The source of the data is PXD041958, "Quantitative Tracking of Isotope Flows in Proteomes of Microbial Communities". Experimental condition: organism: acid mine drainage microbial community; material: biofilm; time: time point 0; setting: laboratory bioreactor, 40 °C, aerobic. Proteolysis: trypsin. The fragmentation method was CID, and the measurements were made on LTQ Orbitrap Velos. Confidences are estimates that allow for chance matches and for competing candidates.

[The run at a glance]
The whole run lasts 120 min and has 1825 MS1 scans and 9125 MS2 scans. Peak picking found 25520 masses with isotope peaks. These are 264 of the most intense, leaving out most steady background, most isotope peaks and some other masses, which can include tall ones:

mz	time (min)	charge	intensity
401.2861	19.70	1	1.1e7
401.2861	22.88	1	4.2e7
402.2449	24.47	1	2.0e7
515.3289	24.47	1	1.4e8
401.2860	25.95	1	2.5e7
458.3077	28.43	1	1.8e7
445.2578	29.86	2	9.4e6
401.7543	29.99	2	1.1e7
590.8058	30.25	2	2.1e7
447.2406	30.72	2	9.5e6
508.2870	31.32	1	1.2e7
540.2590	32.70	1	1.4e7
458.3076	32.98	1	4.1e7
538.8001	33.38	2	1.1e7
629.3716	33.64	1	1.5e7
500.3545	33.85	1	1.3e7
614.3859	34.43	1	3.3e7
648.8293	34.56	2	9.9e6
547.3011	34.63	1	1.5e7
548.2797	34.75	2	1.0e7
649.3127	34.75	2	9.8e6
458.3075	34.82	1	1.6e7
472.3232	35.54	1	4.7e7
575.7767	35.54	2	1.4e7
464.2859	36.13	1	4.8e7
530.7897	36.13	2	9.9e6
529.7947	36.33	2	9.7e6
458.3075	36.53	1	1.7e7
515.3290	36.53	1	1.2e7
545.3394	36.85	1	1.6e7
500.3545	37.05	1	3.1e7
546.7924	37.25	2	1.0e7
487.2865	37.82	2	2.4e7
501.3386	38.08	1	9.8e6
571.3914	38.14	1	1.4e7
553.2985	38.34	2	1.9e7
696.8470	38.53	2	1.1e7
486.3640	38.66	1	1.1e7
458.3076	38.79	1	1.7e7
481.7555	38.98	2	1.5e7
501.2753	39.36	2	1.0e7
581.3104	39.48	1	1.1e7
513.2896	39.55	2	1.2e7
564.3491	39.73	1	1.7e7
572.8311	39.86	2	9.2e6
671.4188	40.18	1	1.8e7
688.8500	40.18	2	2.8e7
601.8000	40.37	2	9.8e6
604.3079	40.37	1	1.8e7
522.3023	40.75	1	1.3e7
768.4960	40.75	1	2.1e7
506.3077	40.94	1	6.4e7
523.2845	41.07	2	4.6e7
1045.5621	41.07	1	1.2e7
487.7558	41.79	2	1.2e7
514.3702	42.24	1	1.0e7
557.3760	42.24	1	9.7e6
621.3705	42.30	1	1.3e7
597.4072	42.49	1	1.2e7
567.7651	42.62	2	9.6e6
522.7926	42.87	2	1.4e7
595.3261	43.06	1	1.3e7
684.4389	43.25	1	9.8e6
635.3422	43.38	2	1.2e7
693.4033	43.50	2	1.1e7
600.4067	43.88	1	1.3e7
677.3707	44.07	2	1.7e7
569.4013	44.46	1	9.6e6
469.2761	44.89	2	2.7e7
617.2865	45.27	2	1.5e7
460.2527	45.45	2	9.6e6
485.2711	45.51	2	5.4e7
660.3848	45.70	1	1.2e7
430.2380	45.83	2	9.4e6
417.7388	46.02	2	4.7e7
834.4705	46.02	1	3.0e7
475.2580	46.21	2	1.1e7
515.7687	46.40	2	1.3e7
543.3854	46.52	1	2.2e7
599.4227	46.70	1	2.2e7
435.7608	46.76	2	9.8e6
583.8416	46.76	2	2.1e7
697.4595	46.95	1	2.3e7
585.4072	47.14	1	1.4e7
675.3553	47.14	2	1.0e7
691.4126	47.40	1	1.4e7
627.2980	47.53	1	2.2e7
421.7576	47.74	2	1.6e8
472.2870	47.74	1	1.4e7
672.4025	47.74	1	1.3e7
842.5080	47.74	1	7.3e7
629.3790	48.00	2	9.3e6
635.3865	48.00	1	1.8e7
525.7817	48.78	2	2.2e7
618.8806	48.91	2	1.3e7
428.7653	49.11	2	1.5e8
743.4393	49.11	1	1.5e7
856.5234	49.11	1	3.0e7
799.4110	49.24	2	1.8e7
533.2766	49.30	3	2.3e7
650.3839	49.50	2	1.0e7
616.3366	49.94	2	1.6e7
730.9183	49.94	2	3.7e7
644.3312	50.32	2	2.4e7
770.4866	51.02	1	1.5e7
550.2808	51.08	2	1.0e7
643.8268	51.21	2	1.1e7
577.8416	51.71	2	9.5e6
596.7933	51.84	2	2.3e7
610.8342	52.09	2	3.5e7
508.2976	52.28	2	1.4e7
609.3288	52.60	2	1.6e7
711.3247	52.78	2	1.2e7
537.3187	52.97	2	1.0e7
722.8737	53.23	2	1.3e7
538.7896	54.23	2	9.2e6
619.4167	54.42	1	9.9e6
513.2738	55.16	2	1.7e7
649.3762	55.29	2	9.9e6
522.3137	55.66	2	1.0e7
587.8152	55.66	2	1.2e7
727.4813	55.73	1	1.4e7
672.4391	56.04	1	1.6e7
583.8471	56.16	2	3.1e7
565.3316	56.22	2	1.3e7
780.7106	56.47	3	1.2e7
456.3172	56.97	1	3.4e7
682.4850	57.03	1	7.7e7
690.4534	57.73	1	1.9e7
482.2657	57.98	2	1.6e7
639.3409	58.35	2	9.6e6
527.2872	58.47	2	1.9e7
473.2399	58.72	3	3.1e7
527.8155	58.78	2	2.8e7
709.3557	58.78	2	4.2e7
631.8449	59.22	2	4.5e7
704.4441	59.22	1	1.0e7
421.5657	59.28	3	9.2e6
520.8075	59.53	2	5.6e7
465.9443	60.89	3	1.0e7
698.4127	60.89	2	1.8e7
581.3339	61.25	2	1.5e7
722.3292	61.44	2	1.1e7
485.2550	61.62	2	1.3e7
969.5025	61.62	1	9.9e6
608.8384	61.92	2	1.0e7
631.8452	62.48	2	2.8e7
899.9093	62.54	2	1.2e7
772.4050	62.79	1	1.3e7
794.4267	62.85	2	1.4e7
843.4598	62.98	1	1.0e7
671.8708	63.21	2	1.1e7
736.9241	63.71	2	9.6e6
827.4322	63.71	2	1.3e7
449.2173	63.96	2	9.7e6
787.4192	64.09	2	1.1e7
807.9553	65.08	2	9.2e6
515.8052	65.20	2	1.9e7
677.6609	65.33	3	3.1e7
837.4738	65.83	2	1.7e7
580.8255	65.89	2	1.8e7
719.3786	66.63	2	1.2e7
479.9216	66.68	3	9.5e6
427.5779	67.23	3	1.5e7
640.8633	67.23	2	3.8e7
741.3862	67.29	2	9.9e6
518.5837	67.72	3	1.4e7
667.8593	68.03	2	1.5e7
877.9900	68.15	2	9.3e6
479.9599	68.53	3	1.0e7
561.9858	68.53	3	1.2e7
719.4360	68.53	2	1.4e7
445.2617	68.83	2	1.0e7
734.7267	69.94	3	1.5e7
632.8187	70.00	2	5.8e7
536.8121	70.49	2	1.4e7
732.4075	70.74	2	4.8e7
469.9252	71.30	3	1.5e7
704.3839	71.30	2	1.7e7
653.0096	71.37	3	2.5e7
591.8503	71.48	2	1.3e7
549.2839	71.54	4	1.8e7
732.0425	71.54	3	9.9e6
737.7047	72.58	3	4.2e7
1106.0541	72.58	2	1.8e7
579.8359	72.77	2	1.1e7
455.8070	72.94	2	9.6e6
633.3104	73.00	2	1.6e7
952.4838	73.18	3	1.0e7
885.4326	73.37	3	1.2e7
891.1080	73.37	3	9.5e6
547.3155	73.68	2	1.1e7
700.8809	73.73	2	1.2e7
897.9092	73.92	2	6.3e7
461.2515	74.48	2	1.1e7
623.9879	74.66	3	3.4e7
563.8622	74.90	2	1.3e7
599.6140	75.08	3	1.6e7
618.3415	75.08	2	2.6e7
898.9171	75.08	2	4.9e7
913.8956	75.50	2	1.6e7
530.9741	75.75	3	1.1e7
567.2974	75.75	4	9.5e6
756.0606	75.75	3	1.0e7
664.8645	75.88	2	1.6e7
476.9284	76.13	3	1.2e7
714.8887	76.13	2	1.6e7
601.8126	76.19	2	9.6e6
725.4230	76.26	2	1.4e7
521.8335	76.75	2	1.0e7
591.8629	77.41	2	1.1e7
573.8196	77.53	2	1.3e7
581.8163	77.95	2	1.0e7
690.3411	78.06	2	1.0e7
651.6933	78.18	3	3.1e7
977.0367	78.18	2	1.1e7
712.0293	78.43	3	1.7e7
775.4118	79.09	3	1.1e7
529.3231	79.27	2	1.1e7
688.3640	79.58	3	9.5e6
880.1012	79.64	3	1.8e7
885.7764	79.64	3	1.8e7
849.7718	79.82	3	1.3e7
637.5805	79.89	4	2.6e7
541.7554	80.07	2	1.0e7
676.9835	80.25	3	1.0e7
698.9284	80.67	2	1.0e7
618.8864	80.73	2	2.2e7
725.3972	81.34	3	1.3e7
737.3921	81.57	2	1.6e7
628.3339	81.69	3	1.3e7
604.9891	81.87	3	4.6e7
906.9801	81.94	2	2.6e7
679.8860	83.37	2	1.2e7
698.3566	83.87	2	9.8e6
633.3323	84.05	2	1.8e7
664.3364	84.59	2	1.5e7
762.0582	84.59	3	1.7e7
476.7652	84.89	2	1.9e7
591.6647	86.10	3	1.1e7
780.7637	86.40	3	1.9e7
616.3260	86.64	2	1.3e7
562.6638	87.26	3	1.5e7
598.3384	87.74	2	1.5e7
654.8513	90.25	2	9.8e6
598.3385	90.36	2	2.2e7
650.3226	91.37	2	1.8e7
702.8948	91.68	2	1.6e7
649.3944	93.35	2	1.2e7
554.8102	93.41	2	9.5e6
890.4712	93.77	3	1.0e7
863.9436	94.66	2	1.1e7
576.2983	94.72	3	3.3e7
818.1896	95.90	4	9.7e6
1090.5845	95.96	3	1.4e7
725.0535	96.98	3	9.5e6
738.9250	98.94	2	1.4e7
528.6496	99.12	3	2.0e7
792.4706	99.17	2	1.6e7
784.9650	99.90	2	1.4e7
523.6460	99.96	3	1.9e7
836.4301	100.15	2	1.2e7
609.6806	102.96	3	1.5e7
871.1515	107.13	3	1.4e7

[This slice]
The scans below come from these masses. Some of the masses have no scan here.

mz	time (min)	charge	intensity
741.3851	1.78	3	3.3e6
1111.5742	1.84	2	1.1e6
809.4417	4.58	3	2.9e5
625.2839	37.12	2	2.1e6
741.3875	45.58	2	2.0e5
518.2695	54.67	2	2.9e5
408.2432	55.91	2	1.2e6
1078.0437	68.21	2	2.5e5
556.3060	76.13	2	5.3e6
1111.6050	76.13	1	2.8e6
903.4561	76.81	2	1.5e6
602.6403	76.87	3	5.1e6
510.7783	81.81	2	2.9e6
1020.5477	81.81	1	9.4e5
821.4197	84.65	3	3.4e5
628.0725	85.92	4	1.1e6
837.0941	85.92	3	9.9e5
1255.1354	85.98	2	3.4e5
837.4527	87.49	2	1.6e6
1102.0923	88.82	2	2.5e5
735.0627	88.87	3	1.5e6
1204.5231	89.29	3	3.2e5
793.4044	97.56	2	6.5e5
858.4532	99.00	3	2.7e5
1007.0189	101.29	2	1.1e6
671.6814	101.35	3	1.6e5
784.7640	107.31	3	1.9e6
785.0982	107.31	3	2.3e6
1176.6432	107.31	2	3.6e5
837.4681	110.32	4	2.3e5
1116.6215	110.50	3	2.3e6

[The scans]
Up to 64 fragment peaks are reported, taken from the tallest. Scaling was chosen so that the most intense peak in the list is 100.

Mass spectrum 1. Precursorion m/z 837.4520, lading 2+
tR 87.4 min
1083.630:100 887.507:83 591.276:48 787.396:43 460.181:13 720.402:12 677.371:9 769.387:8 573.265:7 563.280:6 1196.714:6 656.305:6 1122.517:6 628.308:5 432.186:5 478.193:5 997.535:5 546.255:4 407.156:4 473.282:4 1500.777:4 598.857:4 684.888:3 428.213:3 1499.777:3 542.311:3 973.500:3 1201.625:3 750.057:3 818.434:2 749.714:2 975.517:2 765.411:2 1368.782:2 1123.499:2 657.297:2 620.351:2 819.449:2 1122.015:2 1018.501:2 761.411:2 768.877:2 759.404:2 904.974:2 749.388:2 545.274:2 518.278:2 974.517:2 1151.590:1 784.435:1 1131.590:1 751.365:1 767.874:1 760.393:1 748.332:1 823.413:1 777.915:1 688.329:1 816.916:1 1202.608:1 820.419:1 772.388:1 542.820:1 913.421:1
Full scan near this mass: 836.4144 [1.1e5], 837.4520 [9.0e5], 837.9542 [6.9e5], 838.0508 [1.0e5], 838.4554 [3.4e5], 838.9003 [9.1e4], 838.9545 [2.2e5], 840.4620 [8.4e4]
Top hit: AYAGDLPVPLGFNAIR (confidence 0.99)
Explained peaks:
407.156	internal-YAGD
460.181	b5-H2O
473.282	y4
478.193	b5
563.280	a6
573.265	b6-H2O
591.276	b6
598.857	y11++
620.351	y5
677.371	y6
684.888	y13++
688.329	b7
720.402	y14++
759.404	a8
769.387	b8-H2O
787.396	b8
887.507	y8
997.535	b10
1083.630	y10
1196.714	y11
1201.625	b12
1499.777	b15
1500.777	b15 isotope

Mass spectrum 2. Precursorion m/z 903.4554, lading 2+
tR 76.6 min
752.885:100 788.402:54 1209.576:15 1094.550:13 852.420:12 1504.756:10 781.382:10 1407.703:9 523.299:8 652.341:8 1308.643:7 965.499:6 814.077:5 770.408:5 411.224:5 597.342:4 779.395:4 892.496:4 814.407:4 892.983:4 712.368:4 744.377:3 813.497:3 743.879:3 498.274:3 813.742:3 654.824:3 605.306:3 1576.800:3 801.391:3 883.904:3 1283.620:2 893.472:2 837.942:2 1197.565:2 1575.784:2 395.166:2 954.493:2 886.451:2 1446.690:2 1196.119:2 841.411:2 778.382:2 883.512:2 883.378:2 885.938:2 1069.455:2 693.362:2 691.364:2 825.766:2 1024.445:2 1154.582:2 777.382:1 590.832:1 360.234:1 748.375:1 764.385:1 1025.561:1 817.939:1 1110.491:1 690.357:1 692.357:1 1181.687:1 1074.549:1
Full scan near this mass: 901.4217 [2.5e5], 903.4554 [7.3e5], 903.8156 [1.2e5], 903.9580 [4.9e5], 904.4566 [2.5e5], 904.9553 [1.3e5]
Top hit: MVAPVVDELAEEYKGR (confidence 0.99)
Explained peaks:
360.234	y3
411.224	internal-PVVD
498.274	b5
523.299	y4
597.342	b6
652.341	y5
654.824	y11++
712.368	b7
743.879	y13-H2O++
744.377	y13-NH3++
752.885	y13++
779.395	y14-H2O++
781.382	y6
788.402	y14++
837.942	y15++
841.411	b8
852.420	y7
954.493	b9
965.499	y8
1094.550	y9
1154.582	b11
1209.576	y10
1283.620	b12
1308.643	y11
1407.703	y12
1446.690	b13
1504.756	y13
1575.784	y14
1576.800	y14 isotope

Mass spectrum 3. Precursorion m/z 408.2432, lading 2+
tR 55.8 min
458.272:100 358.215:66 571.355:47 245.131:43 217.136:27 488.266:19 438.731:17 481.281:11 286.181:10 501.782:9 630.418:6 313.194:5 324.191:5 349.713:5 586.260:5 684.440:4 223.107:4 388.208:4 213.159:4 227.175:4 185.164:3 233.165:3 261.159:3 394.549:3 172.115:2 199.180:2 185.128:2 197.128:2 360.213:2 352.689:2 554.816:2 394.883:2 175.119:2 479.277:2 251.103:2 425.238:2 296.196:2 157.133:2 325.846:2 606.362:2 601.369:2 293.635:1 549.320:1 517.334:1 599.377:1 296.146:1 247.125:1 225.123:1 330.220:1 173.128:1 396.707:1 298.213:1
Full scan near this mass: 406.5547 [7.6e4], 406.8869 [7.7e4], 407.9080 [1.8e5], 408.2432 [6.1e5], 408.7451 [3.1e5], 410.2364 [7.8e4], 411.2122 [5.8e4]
Top hit: MLIPVSR (confidence 0.40)
Explained peaks:
175.119	y1
197.128	internal-PV
199.180	internal-LI-CO
217.136	a2
227.175	internal-LI
245.131	b2
286.181	y5++
330.220	a3
358.215	b3
458.272	y4
571.355	y5
684.440	y6

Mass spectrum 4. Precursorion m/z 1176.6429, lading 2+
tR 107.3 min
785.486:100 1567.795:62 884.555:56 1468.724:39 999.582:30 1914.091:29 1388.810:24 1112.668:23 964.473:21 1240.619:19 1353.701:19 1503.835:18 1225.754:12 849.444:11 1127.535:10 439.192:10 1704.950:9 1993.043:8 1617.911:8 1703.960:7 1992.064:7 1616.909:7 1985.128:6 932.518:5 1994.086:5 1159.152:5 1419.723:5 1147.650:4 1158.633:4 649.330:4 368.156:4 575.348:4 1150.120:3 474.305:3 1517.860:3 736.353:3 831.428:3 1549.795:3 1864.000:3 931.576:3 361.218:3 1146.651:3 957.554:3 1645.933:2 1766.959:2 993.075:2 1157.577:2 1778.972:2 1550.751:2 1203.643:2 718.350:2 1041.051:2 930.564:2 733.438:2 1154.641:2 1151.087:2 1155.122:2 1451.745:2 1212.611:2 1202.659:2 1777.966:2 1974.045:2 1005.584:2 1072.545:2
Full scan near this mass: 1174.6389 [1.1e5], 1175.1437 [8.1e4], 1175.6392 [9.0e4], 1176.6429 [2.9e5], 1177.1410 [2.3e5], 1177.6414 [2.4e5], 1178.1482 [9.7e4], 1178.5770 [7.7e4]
Top hit: THEAPLSLDYLLDVPLTISVR (confidence 0.99)
Explained peaks:
361.218	y3
368.156	b3
439.192	b4
474.305	y4
575.348	y5
649.330	b6
718.350	b7-H2O
736.353	b7
785.486	y7
831.428	b8-H2O
849.444	b8
884.555	y8
957.554	y17++
964.473	b9
993.075	y18++
999.582	y9
1112.668	y10
1127.535	b10
1225.754	y11
1240.619	b11
1353.701	b12
1388.810	y12
1468.724	b13
1503.835	y13
1549.795	b14-H2O
1567.795	b14
1616.909	y14
1617.911	y14 isotope
1703.960	y15
1704.950	y15 isotope
1914.091	y17
1974.045	b18-H2O
1985.128	y18
1992.064	b18

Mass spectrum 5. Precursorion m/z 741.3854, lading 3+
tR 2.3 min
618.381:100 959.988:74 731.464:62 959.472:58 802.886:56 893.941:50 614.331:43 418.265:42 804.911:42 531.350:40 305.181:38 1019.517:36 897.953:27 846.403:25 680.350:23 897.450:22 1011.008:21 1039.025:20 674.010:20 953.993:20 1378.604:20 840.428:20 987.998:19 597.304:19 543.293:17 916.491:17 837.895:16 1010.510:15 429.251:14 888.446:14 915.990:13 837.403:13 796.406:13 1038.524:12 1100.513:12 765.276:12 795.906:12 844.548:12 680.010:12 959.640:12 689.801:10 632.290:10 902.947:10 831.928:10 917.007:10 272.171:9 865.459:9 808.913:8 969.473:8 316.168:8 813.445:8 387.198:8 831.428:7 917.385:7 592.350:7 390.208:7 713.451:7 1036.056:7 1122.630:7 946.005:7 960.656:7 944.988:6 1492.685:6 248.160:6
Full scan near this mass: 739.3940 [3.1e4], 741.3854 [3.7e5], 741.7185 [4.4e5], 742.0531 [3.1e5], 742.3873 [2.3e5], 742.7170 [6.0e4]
Top hit: AIMLNAPEEMYDIISLIGTK (confidence 0.99)
Explained peaks:
248.160	y2
305.181	y3
316.168	b3
418.265	y4
429.251	b4
531.350	y5
543.293	b5
597.304	b6-NH3
614.331	b6
618.381	y6
680.010	y18+++
680.350	y18+++ isotope
713.451	y7-H2O
731.464	y7
765.276	internal-PEEMYD
795.906	y14-H2O++
796.406	y14-NH3++
804.911	y14++
831.428	y15-H2O++
831.928	y15-H2O++ isotope
840.428	b8
844.548	y8
888.446	y16-H2O++
897.450	y16++
897.953	y16++ isotope
944.988	y17-H2O++
953.993	y17++
969.473	b9
1010.510	y18-H2O++
1011.008	y18-NH3++
1019.517	y18++
1100.513	b10
1122.630	y10
1378.604	b12

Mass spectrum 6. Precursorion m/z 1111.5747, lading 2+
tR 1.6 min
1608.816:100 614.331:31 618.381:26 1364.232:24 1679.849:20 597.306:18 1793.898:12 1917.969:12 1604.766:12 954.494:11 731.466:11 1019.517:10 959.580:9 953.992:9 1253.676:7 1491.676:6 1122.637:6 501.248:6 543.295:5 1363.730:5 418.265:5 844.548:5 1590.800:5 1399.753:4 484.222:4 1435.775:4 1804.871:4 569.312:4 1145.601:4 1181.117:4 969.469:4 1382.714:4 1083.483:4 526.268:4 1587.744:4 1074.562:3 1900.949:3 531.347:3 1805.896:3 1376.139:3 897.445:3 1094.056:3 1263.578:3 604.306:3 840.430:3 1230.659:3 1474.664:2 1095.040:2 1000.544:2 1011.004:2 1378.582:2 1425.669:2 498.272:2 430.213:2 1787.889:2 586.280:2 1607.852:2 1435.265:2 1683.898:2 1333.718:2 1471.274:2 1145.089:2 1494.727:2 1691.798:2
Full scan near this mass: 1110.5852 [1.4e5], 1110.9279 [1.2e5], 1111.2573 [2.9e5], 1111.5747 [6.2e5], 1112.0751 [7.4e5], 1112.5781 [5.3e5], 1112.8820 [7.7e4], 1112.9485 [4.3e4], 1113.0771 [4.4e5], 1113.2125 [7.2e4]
Same neutral mass as scan 5, at another charge. The peaks in common include scan 5's y5, y6, y7, y8, y10, y16++, y17++ and y18++.
Top hit: AIMLNAPEEMYDIISLIGTK (confidence 0.99)
Explained peaks:
418.265	y4
430.213	internal-MLNA
526.268	b5-NH3
531.347	y5
543.295	b5
597.306	b6-NH3
614.331	b6
618.381	y6
731.466	y7
840.430	b8
844.548	y8
897.445	y16++
953.992	y17++
954.494	y17++ isotope
959.580	y9
969.469	b9
1011.004	y18-NH3++
1019.517	y18++
1083.483	b10-NH3
1122.637	y10
1253.676	y11
1263.578	b11
1382.714	y12
1474.664	b13-NH3
1491.676	b13
1494.727	y13-NH3
1587.744	b14-NH3
1590.800	y14-H2O
1604.766	b14
1608.816	y14
1679.849	y15
1691.798	b15
1793.898	y16
1804.871	b16
1900.949	b17-NH3
1917.969	b17

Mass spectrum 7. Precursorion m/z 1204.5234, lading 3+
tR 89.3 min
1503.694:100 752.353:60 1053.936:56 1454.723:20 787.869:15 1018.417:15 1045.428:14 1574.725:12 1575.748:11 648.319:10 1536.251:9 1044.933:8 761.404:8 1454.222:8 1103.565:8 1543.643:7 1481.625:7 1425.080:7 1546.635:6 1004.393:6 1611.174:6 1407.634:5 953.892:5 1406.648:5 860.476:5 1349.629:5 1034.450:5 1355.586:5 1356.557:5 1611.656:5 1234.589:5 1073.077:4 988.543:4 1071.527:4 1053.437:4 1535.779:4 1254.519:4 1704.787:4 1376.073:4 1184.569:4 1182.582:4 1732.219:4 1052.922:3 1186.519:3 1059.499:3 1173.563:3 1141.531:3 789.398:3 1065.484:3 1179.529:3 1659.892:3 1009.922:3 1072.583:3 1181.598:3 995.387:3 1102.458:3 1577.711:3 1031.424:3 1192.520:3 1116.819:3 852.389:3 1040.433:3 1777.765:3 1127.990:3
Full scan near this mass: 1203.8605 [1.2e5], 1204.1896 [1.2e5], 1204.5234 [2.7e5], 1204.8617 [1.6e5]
Top hit: VYVSGGGCHGFQYGMSFEEAPGDMDQVIEESGVK selected as M+2 (confidence 0.90)
Explained peaks:
648.319	y6
752.353	y14++
761.404	y7
787.869	y15++
852.389	y16++
860.476	y8
953.892	b18++
988.543	y9
1009.922	b19-NH3++
1018.417	b19++
1044.933	b20-H2O++
1045.428	b20-NH3++
1053.936	b20++
1102.458	b21++
1103.565	y10
1127.990	y21++
1192.520	b12
1234.589	y11
1349.629	y12
1355.586	b13
1406.648	y13
1425.080	b27++
1481.625	b28++
1503.694	y14
1543.643	b15
1574.725	y15
1732.219	b33++
1777.765	b17

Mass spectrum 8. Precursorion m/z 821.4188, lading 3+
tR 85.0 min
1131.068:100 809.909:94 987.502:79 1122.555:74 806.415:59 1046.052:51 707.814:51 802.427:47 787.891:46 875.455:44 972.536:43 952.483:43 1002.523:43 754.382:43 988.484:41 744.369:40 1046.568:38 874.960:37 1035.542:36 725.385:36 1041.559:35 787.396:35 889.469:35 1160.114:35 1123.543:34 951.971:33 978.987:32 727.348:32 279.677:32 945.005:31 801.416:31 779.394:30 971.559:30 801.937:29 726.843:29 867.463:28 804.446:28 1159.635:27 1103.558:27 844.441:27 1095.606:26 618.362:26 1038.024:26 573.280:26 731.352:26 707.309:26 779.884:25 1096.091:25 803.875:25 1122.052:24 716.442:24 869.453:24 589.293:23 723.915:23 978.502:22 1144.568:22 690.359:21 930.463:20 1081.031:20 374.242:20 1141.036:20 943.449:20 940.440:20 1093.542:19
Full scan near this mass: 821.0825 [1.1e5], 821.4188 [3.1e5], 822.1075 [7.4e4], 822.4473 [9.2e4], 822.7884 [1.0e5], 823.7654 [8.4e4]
Top hit: TVSSIASELGAMRENIEDVQRR selected as M+1 (confidence 0.90)
Explained peaks:
279.677	y4++
754.382	y20+++
787.396	y13++
802.427	y6
943.449	b18-H2O++
951.971	y16++
978.502	y17-H2O++
978.987	y17-NH3++
987.502	y17++
1122.052	y20-H2O++
1122.555	y20-NH3++
1131.068	y20++

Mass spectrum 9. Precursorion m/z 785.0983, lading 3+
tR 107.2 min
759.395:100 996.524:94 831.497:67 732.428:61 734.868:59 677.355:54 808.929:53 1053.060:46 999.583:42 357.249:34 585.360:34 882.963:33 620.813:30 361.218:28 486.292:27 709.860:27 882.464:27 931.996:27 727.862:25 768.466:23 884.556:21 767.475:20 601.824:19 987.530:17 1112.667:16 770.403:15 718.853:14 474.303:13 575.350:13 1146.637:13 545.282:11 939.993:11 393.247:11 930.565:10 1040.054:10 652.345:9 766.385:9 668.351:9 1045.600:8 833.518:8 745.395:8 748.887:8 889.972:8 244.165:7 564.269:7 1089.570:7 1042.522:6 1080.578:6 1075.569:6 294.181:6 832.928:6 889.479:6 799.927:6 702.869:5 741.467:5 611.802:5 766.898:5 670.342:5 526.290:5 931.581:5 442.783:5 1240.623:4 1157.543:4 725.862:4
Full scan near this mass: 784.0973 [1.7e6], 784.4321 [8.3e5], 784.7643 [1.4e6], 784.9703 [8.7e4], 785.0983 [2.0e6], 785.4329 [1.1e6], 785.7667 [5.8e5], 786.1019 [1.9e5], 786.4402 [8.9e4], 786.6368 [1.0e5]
Top hit: THEAPLSLDYLLDVPLTISVR selected as M+1 (confidence 0.99)
Explained peaks:
361.218	y3
393.247	y7++
442.783	y8++
474.303	y4
526.290	internal-PLSLD
564.269	b10++
575.350	y5
611.802	b11-H2O++
620.813	b11++
668.351	b12-H2O++
677.355	b12++
725.862	b13-H2O++
734.868	b13++
767.475	y7-H2O
768.466	y7-NH3
832.928	b15++
884.556	y8
889.479	b16++
939.993	b17++
987.530	b18-H2O++
999.583	y9
1040.054	b19++
1080.578	b20-H2O++
1112.667	y10
1240.623	b11

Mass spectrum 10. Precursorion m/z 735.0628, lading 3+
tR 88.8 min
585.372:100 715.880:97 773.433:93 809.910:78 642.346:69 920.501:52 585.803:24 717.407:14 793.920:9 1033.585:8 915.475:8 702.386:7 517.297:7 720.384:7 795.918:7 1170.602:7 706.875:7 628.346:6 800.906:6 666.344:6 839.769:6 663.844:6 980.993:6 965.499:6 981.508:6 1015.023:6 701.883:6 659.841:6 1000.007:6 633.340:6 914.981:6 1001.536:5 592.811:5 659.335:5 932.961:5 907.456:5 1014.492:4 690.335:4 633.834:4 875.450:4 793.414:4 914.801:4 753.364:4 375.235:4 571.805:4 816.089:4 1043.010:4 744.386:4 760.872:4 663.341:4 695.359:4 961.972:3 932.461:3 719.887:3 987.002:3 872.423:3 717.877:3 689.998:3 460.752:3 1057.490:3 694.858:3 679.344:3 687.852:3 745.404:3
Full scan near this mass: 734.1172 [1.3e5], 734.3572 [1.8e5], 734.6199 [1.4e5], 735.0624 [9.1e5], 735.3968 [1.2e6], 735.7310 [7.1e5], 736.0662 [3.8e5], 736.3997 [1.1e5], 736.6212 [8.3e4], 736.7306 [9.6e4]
Top hit: IEEGQKEVSGILFGMPLTVR (confidence 0.90)
Explained peaks:
375.235	y3
460.752	y8++
517.297	y9++
585.372	y5
585.803	b11++
633.340	b12-H2O++
633.834	b12-NH3++
642.346	b12++
706.875	b13-H2O++
715.880	b13++
744.386	b14++
773.433	y7
800.906	b15-H2O++
809.910	b15++
914.981	b17++
915.475	b17++ isotope
920.501	y8
965.499	b18++
1033.585	y9
1170.602	b11

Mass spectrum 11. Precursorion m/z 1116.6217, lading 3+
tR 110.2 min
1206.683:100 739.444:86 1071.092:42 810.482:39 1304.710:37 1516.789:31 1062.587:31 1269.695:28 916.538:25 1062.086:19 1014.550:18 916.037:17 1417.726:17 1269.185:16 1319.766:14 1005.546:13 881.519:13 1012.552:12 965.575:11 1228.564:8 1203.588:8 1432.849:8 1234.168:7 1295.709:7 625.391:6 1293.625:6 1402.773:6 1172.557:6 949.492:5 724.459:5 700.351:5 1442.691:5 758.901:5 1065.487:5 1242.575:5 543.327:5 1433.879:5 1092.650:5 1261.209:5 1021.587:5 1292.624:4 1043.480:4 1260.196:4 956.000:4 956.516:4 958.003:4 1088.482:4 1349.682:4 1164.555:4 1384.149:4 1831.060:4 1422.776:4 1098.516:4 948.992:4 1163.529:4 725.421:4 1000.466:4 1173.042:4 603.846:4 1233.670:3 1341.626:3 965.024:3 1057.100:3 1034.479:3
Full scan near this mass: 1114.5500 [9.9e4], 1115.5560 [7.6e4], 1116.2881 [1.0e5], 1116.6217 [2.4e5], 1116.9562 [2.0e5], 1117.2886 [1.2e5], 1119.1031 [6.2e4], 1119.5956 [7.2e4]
Top hit: ALADEFEKEGITIVPSTLLLPDLAAPVGPLTR selected as M+1 (confidence 0.90)
Explained peaks:
543.327	y5
603.846	y12++
625.391	internal-PSTLLL
700.351	b13-H2O++
739.444	y7
758.901	b14++
810.482	y8
881.519	y9
916.037	y18++
916.538	y18++ isotope
948.992	b18-H2O++
949.492	b18-NH3++
958.003	b18++
965.575	y19++
1005.546	b19-H2O++
1014.550	b19++
1062.086	b20-H2O++
1062.587	b20-NH3++
1071.092	b20++
1203.588	b11
1206.683	y12
1233.670	b23++
1234.168	b23++ isotope
1260.196	b24-H2O++
1269.185	b24++
1269.695	b24++ isotope
1295.709	b25-H2O++
1304.710	b25++
1319.766	y13
1402.773	b27++
1417.726	b13
1422.776	b28-NH3++
1432.849	y14
1516.789	b14
1831.060	y18

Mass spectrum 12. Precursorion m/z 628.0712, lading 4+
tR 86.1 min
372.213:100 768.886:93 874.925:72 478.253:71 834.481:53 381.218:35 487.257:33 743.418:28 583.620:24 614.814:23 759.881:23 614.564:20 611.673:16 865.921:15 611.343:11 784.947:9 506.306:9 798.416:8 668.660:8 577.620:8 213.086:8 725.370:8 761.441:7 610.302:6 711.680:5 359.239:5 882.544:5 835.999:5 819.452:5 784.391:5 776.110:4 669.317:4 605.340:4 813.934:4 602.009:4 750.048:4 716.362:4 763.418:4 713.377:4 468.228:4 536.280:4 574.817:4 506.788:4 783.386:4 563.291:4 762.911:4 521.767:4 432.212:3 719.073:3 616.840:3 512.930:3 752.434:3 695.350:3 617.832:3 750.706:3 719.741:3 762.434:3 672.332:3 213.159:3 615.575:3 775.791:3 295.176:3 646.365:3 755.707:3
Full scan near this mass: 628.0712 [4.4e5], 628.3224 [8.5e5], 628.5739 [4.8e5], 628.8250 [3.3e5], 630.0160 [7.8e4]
Top hit: EIHGEKIDIIDWSPDPGTFIAR (confidence 0.90)
Explained peaks:
213.086	internal-PD
295.176	y5-H2O++
359.239	y3
372.213	y7-H2O++
381.218	y7++
478.253	y9-H2O++
487.257	y9++
506.306	y4
512.930	b13+++
521.767	y10-H2O++
574.817	b10++
583.620	b15+++
614.814	y11-H2O++
646.365	y6-H2O
668.660	b18+++
716.362	b12-H2O++
725.370	b12++
743.418	y7-H2O
759.881	b13-H2O++
768.886	b13++
865.921	b15-H2O++
874.925	b15++

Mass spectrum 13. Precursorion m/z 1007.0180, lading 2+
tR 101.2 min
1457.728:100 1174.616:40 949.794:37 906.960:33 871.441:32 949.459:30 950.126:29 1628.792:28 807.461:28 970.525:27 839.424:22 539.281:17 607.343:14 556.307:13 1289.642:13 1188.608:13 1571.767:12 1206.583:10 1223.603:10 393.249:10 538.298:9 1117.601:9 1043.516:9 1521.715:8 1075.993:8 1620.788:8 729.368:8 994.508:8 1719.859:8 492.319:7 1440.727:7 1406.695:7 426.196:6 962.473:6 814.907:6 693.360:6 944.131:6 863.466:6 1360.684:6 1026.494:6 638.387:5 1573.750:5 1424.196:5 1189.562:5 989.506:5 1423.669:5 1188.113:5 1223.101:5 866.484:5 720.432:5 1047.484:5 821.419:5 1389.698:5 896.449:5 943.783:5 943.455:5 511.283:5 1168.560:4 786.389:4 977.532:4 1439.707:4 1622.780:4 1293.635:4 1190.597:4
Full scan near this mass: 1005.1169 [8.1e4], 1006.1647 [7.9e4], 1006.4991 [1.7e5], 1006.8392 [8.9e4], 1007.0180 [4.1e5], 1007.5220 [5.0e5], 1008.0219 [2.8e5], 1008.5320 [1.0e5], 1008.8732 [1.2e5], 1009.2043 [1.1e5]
Top hit: SLAIGNPADGFYSLDVVFK (confidence 0.99)
Explained peaks:
393.249	y3
492.319	y4
538.298	b6-H2O
539.281	b6-NH3
556.307	b6
607.343	y5
720.432	y6
729.368	y13++
786.389	y14++
807.461	y7
814.907	y15++
821.419	b9-H2O
839.424	b9
871.441	y16++
896.449	b10
906.960	y17++
970.525	y8
1026.494	b11-NH3
1043.516	b11
1117.601	y9
1174.616	y10
1189.562	b12-NH3
1206.583	b12
1289.642	y11
1360.684	y12
1406.695	b14
1439.707	y13-H2O
1457.728	y13
1521.715	b15
1571.767	y14
1620.788	b16
1628.792	y15
1719.859	b17

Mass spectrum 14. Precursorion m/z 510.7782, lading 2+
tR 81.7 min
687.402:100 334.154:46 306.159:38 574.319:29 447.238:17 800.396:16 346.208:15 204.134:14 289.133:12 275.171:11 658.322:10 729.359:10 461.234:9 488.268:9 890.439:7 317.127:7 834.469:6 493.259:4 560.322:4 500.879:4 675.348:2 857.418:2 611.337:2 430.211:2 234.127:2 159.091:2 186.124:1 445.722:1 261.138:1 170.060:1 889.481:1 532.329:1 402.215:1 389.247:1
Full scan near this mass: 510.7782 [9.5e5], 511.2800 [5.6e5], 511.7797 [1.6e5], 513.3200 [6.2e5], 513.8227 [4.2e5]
Top hit: WFLIDAAGK (confidence 0.99)
Explained peaks:
159.091	Imm-W
186.124	y2-H2O
204.134	y2
275.171	y3
306.159	a2
334.154	b2
346.208	y4
447.238	b3
461.234	y5
532.329	a4
560.322	b4
574.319	y6
675.348	b5
687.402	y7
834.469	y8

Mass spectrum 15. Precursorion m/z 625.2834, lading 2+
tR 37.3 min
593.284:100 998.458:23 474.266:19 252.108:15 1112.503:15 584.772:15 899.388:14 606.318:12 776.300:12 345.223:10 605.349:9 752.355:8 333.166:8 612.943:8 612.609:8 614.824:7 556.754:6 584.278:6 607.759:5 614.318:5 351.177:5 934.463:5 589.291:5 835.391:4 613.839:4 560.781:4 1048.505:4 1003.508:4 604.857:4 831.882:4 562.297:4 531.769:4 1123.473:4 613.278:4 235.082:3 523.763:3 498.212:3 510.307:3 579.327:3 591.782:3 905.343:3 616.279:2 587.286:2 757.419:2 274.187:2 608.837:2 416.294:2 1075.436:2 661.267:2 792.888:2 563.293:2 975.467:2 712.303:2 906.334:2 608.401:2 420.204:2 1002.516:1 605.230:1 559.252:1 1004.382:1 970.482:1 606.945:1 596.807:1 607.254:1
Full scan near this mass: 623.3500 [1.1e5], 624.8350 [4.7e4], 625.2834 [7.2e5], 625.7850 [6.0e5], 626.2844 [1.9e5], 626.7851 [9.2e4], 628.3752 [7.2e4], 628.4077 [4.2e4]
Top hit: HNVM(ox)YDEVAR (confidence 0.99)
Explained peaks:
235.082	b2-NH3
252.108	b2
333.166	b3-H2O
345.223	y3
351.177	b3
474.266	y4
498.212	b4
556.754	y9++
589.291	y5
593.284	precursor-CH4SO++
616.279	precursor-H2O++
712.303	b6-CH4SO
752.355	y6
776.300	b6
835.391	y7-CH4SO
899.388	y7
905.343	b7
934.463	y8-CH4SO
998.458	y8
1048.505	y9-CH4SO
1112.503	y9

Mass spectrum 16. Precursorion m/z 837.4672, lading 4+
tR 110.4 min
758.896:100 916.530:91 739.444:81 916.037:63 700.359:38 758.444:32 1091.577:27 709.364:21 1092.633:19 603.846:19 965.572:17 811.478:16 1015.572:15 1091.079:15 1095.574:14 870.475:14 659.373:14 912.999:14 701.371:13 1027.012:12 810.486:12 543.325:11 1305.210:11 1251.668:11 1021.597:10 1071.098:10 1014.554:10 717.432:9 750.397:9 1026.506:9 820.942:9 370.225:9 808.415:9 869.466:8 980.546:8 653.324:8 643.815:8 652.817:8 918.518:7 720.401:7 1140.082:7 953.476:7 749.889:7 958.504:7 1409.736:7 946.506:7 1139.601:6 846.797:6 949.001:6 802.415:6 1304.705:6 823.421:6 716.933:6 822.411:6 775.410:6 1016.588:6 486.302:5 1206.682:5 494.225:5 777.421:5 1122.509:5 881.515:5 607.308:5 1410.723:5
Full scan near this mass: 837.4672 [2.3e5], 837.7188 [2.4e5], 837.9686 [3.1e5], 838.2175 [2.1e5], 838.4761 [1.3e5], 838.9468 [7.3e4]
Top hit: ALADEFEKEGITIVPSTLLLPDLAAPVGPLTR (confidence 0.90)
Explained peaks:
370.225	y7++
486.302	y4
543.325	y5
603.846	y12++
643.815	b12-H2O++
652.817	b12++
653.324	b12++ isotope
700.359	b13-H2O++
709.364	b13++
716.933	y14++
717.432	y14++ isotope
739.444	y7
749.889	b14-H2O++
750.397	b14-NH3++
758.896	b14++
810.486	y8
881.515	y9
916.037	y18++
949.001	b18-H2O++
965.572	y19++
1014.554	b19++
1071.098	b20++
1206.682	y12
1304.705	b25++
1305.210	b25++ isotope

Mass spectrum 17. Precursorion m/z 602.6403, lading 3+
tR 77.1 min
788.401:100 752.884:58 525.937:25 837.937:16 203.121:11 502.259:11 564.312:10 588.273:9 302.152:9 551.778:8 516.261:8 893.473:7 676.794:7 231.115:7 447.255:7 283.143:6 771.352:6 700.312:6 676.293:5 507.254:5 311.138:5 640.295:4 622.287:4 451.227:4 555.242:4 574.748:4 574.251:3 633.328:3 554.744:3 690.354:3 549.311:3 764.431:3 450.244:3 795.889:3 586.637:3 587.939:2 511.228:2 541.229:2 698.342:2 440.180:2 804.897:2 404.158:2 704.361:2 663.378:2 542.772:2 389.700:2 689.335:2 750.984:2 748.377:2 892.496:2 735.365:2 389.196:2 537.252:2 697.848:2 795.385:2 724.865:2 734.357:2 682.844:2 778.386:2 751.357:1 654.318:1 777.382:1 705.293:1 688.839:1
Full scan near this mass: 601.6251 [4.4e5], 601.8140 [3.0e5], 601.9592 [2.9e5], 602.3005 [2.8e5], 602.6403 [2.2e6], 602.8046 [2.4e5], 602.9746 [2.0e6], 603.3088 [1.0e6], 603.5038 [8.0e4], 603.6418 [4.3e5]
The same neutral mass as scan 2, at another charge and at about the same time. Shared peaks include scan 2's y13++, y14++ and y15++.
Top hit: MVAPVVDELAEEYKGR (confidence 0.90)
Explained peaks:
203.121	a2
231.115	b2
302.152	b3
502.259	y13+++
525.937	y14+++
704.361	y12++
752.884	y13++
788.401	y14++
837.937	y15++

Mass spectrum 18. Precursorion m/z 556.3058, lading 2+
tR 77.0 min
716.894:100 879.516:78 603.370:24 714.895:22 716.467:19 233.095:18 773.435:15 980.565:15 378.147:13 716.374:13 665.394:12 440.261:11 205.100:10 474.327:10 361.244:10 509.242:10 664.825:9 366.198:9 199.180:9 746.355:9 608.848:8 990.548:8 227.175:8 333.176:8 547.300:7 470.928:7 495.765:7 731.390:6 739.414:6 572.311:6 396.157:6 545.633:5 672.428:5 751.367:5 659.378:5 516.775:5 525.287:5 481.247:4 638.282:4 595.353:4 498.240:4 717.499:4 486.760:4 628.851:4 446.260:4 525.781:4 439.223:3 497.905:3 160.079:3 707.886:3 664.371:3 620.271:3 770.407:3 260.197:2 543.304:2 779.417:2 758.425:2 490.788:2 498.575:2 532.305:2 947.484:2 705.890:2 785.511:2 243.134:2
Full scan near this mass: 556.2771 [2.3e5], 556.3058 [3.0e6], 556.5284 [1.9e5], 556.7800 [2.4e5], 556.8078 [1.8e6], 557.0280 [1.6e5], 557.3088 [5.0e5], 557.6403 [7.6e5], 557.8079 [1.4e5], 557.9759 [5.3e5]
Top hit: MTYLEITLK (confidence 0.99)
Explained peaks:
205.100	a2
233.095	b2
243.134	internal-LE
260.197	y2
361.244	y3
378.147	b3-H2O
396.157	b3
440.261	y7++
474.327	y4
481.247	a4
490.788	y8++
509.242	b4
547.300	precursor-H2O++
603.370	y5
620.271	b5-H2O
638.282	b5
751.367	b6
879.516	y7
947.484	b8-H2O
980.565	y8

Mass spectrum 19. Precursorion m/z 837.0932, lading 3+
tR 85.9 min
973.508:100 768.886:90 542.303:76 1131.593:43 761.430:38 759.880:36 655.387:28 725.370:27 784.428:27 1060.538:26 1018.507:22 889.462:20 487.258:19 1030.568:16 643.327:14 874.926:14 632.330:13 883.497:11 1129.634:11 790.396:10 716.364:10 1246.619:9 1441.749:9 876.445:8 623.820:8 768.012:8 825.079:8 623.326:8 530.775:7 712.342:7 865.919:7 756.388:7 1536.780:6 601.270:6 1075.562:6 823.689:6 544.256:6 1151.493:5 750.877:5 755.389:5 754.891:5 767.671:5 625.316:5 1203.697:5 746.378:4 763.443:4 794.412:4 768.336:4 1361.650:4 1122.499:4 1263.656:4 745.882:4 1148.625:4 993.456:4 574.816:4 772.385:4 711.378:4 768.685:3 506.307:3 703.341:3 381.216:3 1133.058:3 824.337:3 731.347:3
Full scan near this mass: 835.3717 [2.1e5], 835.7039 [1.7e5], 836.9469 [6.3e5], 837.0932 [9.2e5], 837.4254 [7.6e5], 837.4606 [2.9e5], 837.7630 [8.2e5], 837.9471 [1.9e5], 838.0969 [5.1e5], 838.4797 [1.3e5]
Same neutral mass as scan 12, in a different charge state and at about the same time. Shared peaks include that scan's b10++, b12++, b13++, b15++, y4, y7++ and y9++.
Top hit: EIHGEKIDIIDWSPDPGTFIAR (confidence 0.90)
Explained peaks:
381.216	y7++
487.258	y9++
506.307	y4
530.775	y10++
574.816	b10++
623.326	b11-H2O++
623.820	y11++
632.330	b11++
716.364	b12-H2O++
725.370	b12++
756.388	y20+++
759.880	b13-H2O++
761.430	y7
768.886	b13++
794.412	y14++
865.919	b15-H2O++
874.926	b15++
876.445	y8
973.508	y9
1018.507	b9-NH3
1060.538	y10
1131.593	b10-NH3
1148.625	b10
1246.619	y11
1263.656	b11
1361.650	y12
1536.780	b13

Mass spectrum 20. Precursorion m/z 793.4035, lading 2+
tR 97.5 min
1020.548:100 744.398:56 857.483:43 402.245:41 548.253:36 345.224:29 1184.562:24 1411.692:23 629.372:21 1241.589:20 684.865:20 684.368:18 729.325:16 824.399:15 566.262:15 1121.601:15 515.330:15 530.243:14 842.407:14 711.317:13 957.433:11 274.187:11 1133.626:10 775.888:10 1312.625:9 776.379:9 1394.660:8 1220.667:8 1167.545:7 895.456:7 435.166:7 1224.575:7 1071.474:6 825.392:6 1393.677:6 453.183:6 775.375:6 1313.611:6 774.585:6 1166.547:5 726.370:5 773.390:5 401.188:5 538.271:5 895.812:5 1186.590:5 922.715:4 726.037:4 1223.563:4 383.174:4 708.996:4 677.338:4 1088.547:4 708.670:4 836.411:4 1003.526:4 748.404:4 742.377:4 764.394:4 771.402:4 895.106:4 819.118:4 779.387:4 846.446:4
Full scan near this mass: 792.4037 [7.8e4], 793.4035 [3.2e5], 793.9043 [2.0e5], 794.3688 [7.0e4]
Top hit: SMFSIYLDNLGAVR (confidence 0.99)
Explained peaks:
274.187	y2
345.224	y3
402.245	y4
435.166	b4-H2O
453.183	b4
515.330	y5
538.271	a5
548.253	b5-H2O
566.262	b5
629.372	y6
684.368	y12++
684.865	y12++ isotope
711.317	b6-H2O
729.325	b6
744.398	y7
824.399	b7-H2O
842.407	b7
857.483	y8
957.433	b8
1003.526	y9-NH3
1020.548	y9
1071.474	b9
1133.626	y10
1166.547	b10-H2O
1167.545	b10-NH3
1184.562	b10
1220.667	y11
1223.563	b11-H2O
1241.589	b11
1312.625	b12
1393.677	b13-H2O
1394.660	b13-NH3
1411.692	b13

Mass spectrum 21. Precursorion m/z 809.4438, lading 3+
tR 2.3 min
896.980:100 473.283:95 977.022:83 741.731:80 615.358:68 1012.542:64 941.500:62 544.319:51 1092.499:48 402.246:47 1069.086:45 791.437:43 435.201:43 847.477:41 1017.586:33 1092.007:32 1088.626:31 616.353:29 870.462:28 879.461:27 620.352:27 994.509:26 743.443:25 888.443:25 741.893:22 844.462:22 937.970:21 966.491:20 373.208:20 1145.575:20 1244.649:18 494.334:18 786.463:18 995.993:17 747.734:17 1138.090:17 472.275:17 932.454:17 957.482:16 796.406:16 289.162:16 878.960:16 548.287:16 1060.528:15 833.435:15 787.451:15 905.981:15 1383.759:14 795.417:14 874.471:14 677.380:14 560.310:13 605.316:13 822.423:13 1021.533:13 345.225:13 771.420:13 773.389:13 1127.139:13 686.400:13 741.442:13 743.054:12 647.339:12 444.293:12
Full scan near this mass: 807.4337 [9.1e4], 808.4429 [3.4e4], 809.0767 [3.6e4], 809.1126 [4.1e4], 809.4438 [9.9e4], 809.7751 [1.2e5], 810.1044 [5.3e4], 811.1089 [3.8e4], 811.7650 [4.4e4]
Top hit: unassigned

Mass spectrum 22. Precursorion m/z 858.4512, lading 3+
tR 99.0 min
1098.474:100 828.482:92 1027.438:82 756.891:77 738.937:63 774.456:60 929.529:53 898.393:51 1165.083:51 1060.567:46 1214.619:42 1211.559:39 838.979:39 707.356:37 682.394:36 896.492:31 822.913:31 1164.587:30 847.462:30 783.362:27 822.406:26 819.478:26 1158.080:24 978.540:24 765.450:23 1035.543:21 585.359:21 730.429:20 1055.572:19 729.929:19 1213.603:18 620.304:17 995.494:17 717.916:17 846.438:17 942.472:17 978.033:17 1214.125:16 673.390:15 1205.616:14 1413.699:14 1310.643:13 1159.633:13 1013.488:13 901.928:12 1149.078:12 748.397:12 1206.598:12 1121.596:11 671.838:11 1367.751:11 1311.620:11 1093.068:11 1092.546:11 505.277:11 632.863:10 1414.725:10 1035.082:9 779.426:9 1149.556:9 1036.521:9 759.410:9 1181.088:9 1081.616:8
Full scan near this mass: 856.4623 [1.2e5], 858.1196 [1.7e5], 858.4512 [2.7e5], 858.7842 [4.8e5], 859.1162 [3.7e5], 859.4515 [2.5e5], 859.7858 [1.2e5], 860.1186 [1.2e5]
Top hit: LISDDGEVLLTEGAVMTPEIASAIK selected as M+1 (confidence 0.90)
Explained peaks:
585.359	y6-NH3
759.410	y15++
828.482	y8
929.529	y9
942.472	b9
978.033	y19-NH3++
978.540	y19-NH3++ isotope
1055.572	b10
1060.567	y10
1159.633	y11
1164.587	y23-H2O++
1165.083	y23-NH3++
1413.699	b14

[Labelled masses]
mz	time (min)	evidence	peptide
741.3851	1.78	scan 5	AIMLNAPEEMYDIISLIGTK
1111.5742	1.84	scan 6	AIMLNAPEEMYDIISLIGTK
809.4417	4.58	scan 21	unknown
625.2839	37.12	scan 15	HNVM(ox)YDEVAR
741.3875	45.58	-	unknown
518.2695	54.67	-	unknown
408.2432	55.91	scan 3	MLIPVSR (only a guess)
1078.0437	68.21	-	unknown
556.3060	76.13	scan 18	MTYLEITLK
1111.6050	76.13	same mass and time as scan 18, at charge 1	MTYLEITLK
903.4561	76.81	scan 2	MVAPVVDELAEEYKGR
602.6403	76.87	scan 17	MVAPVVDELAEEYKGR
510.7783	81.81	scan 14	WFLIDAAGK
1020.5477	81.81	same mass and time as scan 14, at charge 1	WFLIDAAGK
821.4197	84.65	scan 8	TVSSIASELGAMRENIEDVQRR selected as M+1
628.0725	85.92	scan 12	EIHGEKIDIIDWSPDPGTFIAR
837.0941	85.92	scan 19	EIHGEKIDIIDWSPDPGTFIAR
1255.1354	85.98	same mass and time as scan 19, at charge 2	EIHGEKIDIIDWSPDPGTFIAR
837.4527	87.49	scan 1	AYAGDLPVPLGFNAIR
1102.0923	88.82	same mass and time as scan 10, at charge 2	IEEGQKEVSGILFGMPLTVR
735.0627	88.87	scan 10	IEEGQKEVSGILFGMPLTVR
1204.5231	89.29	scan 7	VYVSGGGCHGFQYGMSFEEAPGDMDQVIEESGVK selected as M+2
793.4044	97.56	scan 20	SMFSIYLDNLGAVR
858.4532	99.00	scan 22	LISDDGEVLLTEGAVMTPEIASAIK selected as M+1
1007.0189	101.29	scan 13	SLAIGNPADGFYSLDVVFK
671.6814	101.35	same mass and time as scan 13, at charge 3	SLAIGNPADGFYSLDVVFK
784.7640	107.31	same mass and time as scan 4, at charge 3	THEAPLSLDYLLDVPLTISVR
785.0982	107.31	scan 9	THEAPLSLDYLLDVPLTISVR selected as M+1
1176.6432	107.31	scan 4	THEAPLSLDYLLDVPLTISVR
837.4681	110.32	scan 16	ALADEFEKEGITIVPSTLLLPDLAAPVGPLTR
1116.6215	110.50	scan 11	ALADEFEKEGITIVPSTLLLPDLAAPVGPLTR selected as M+1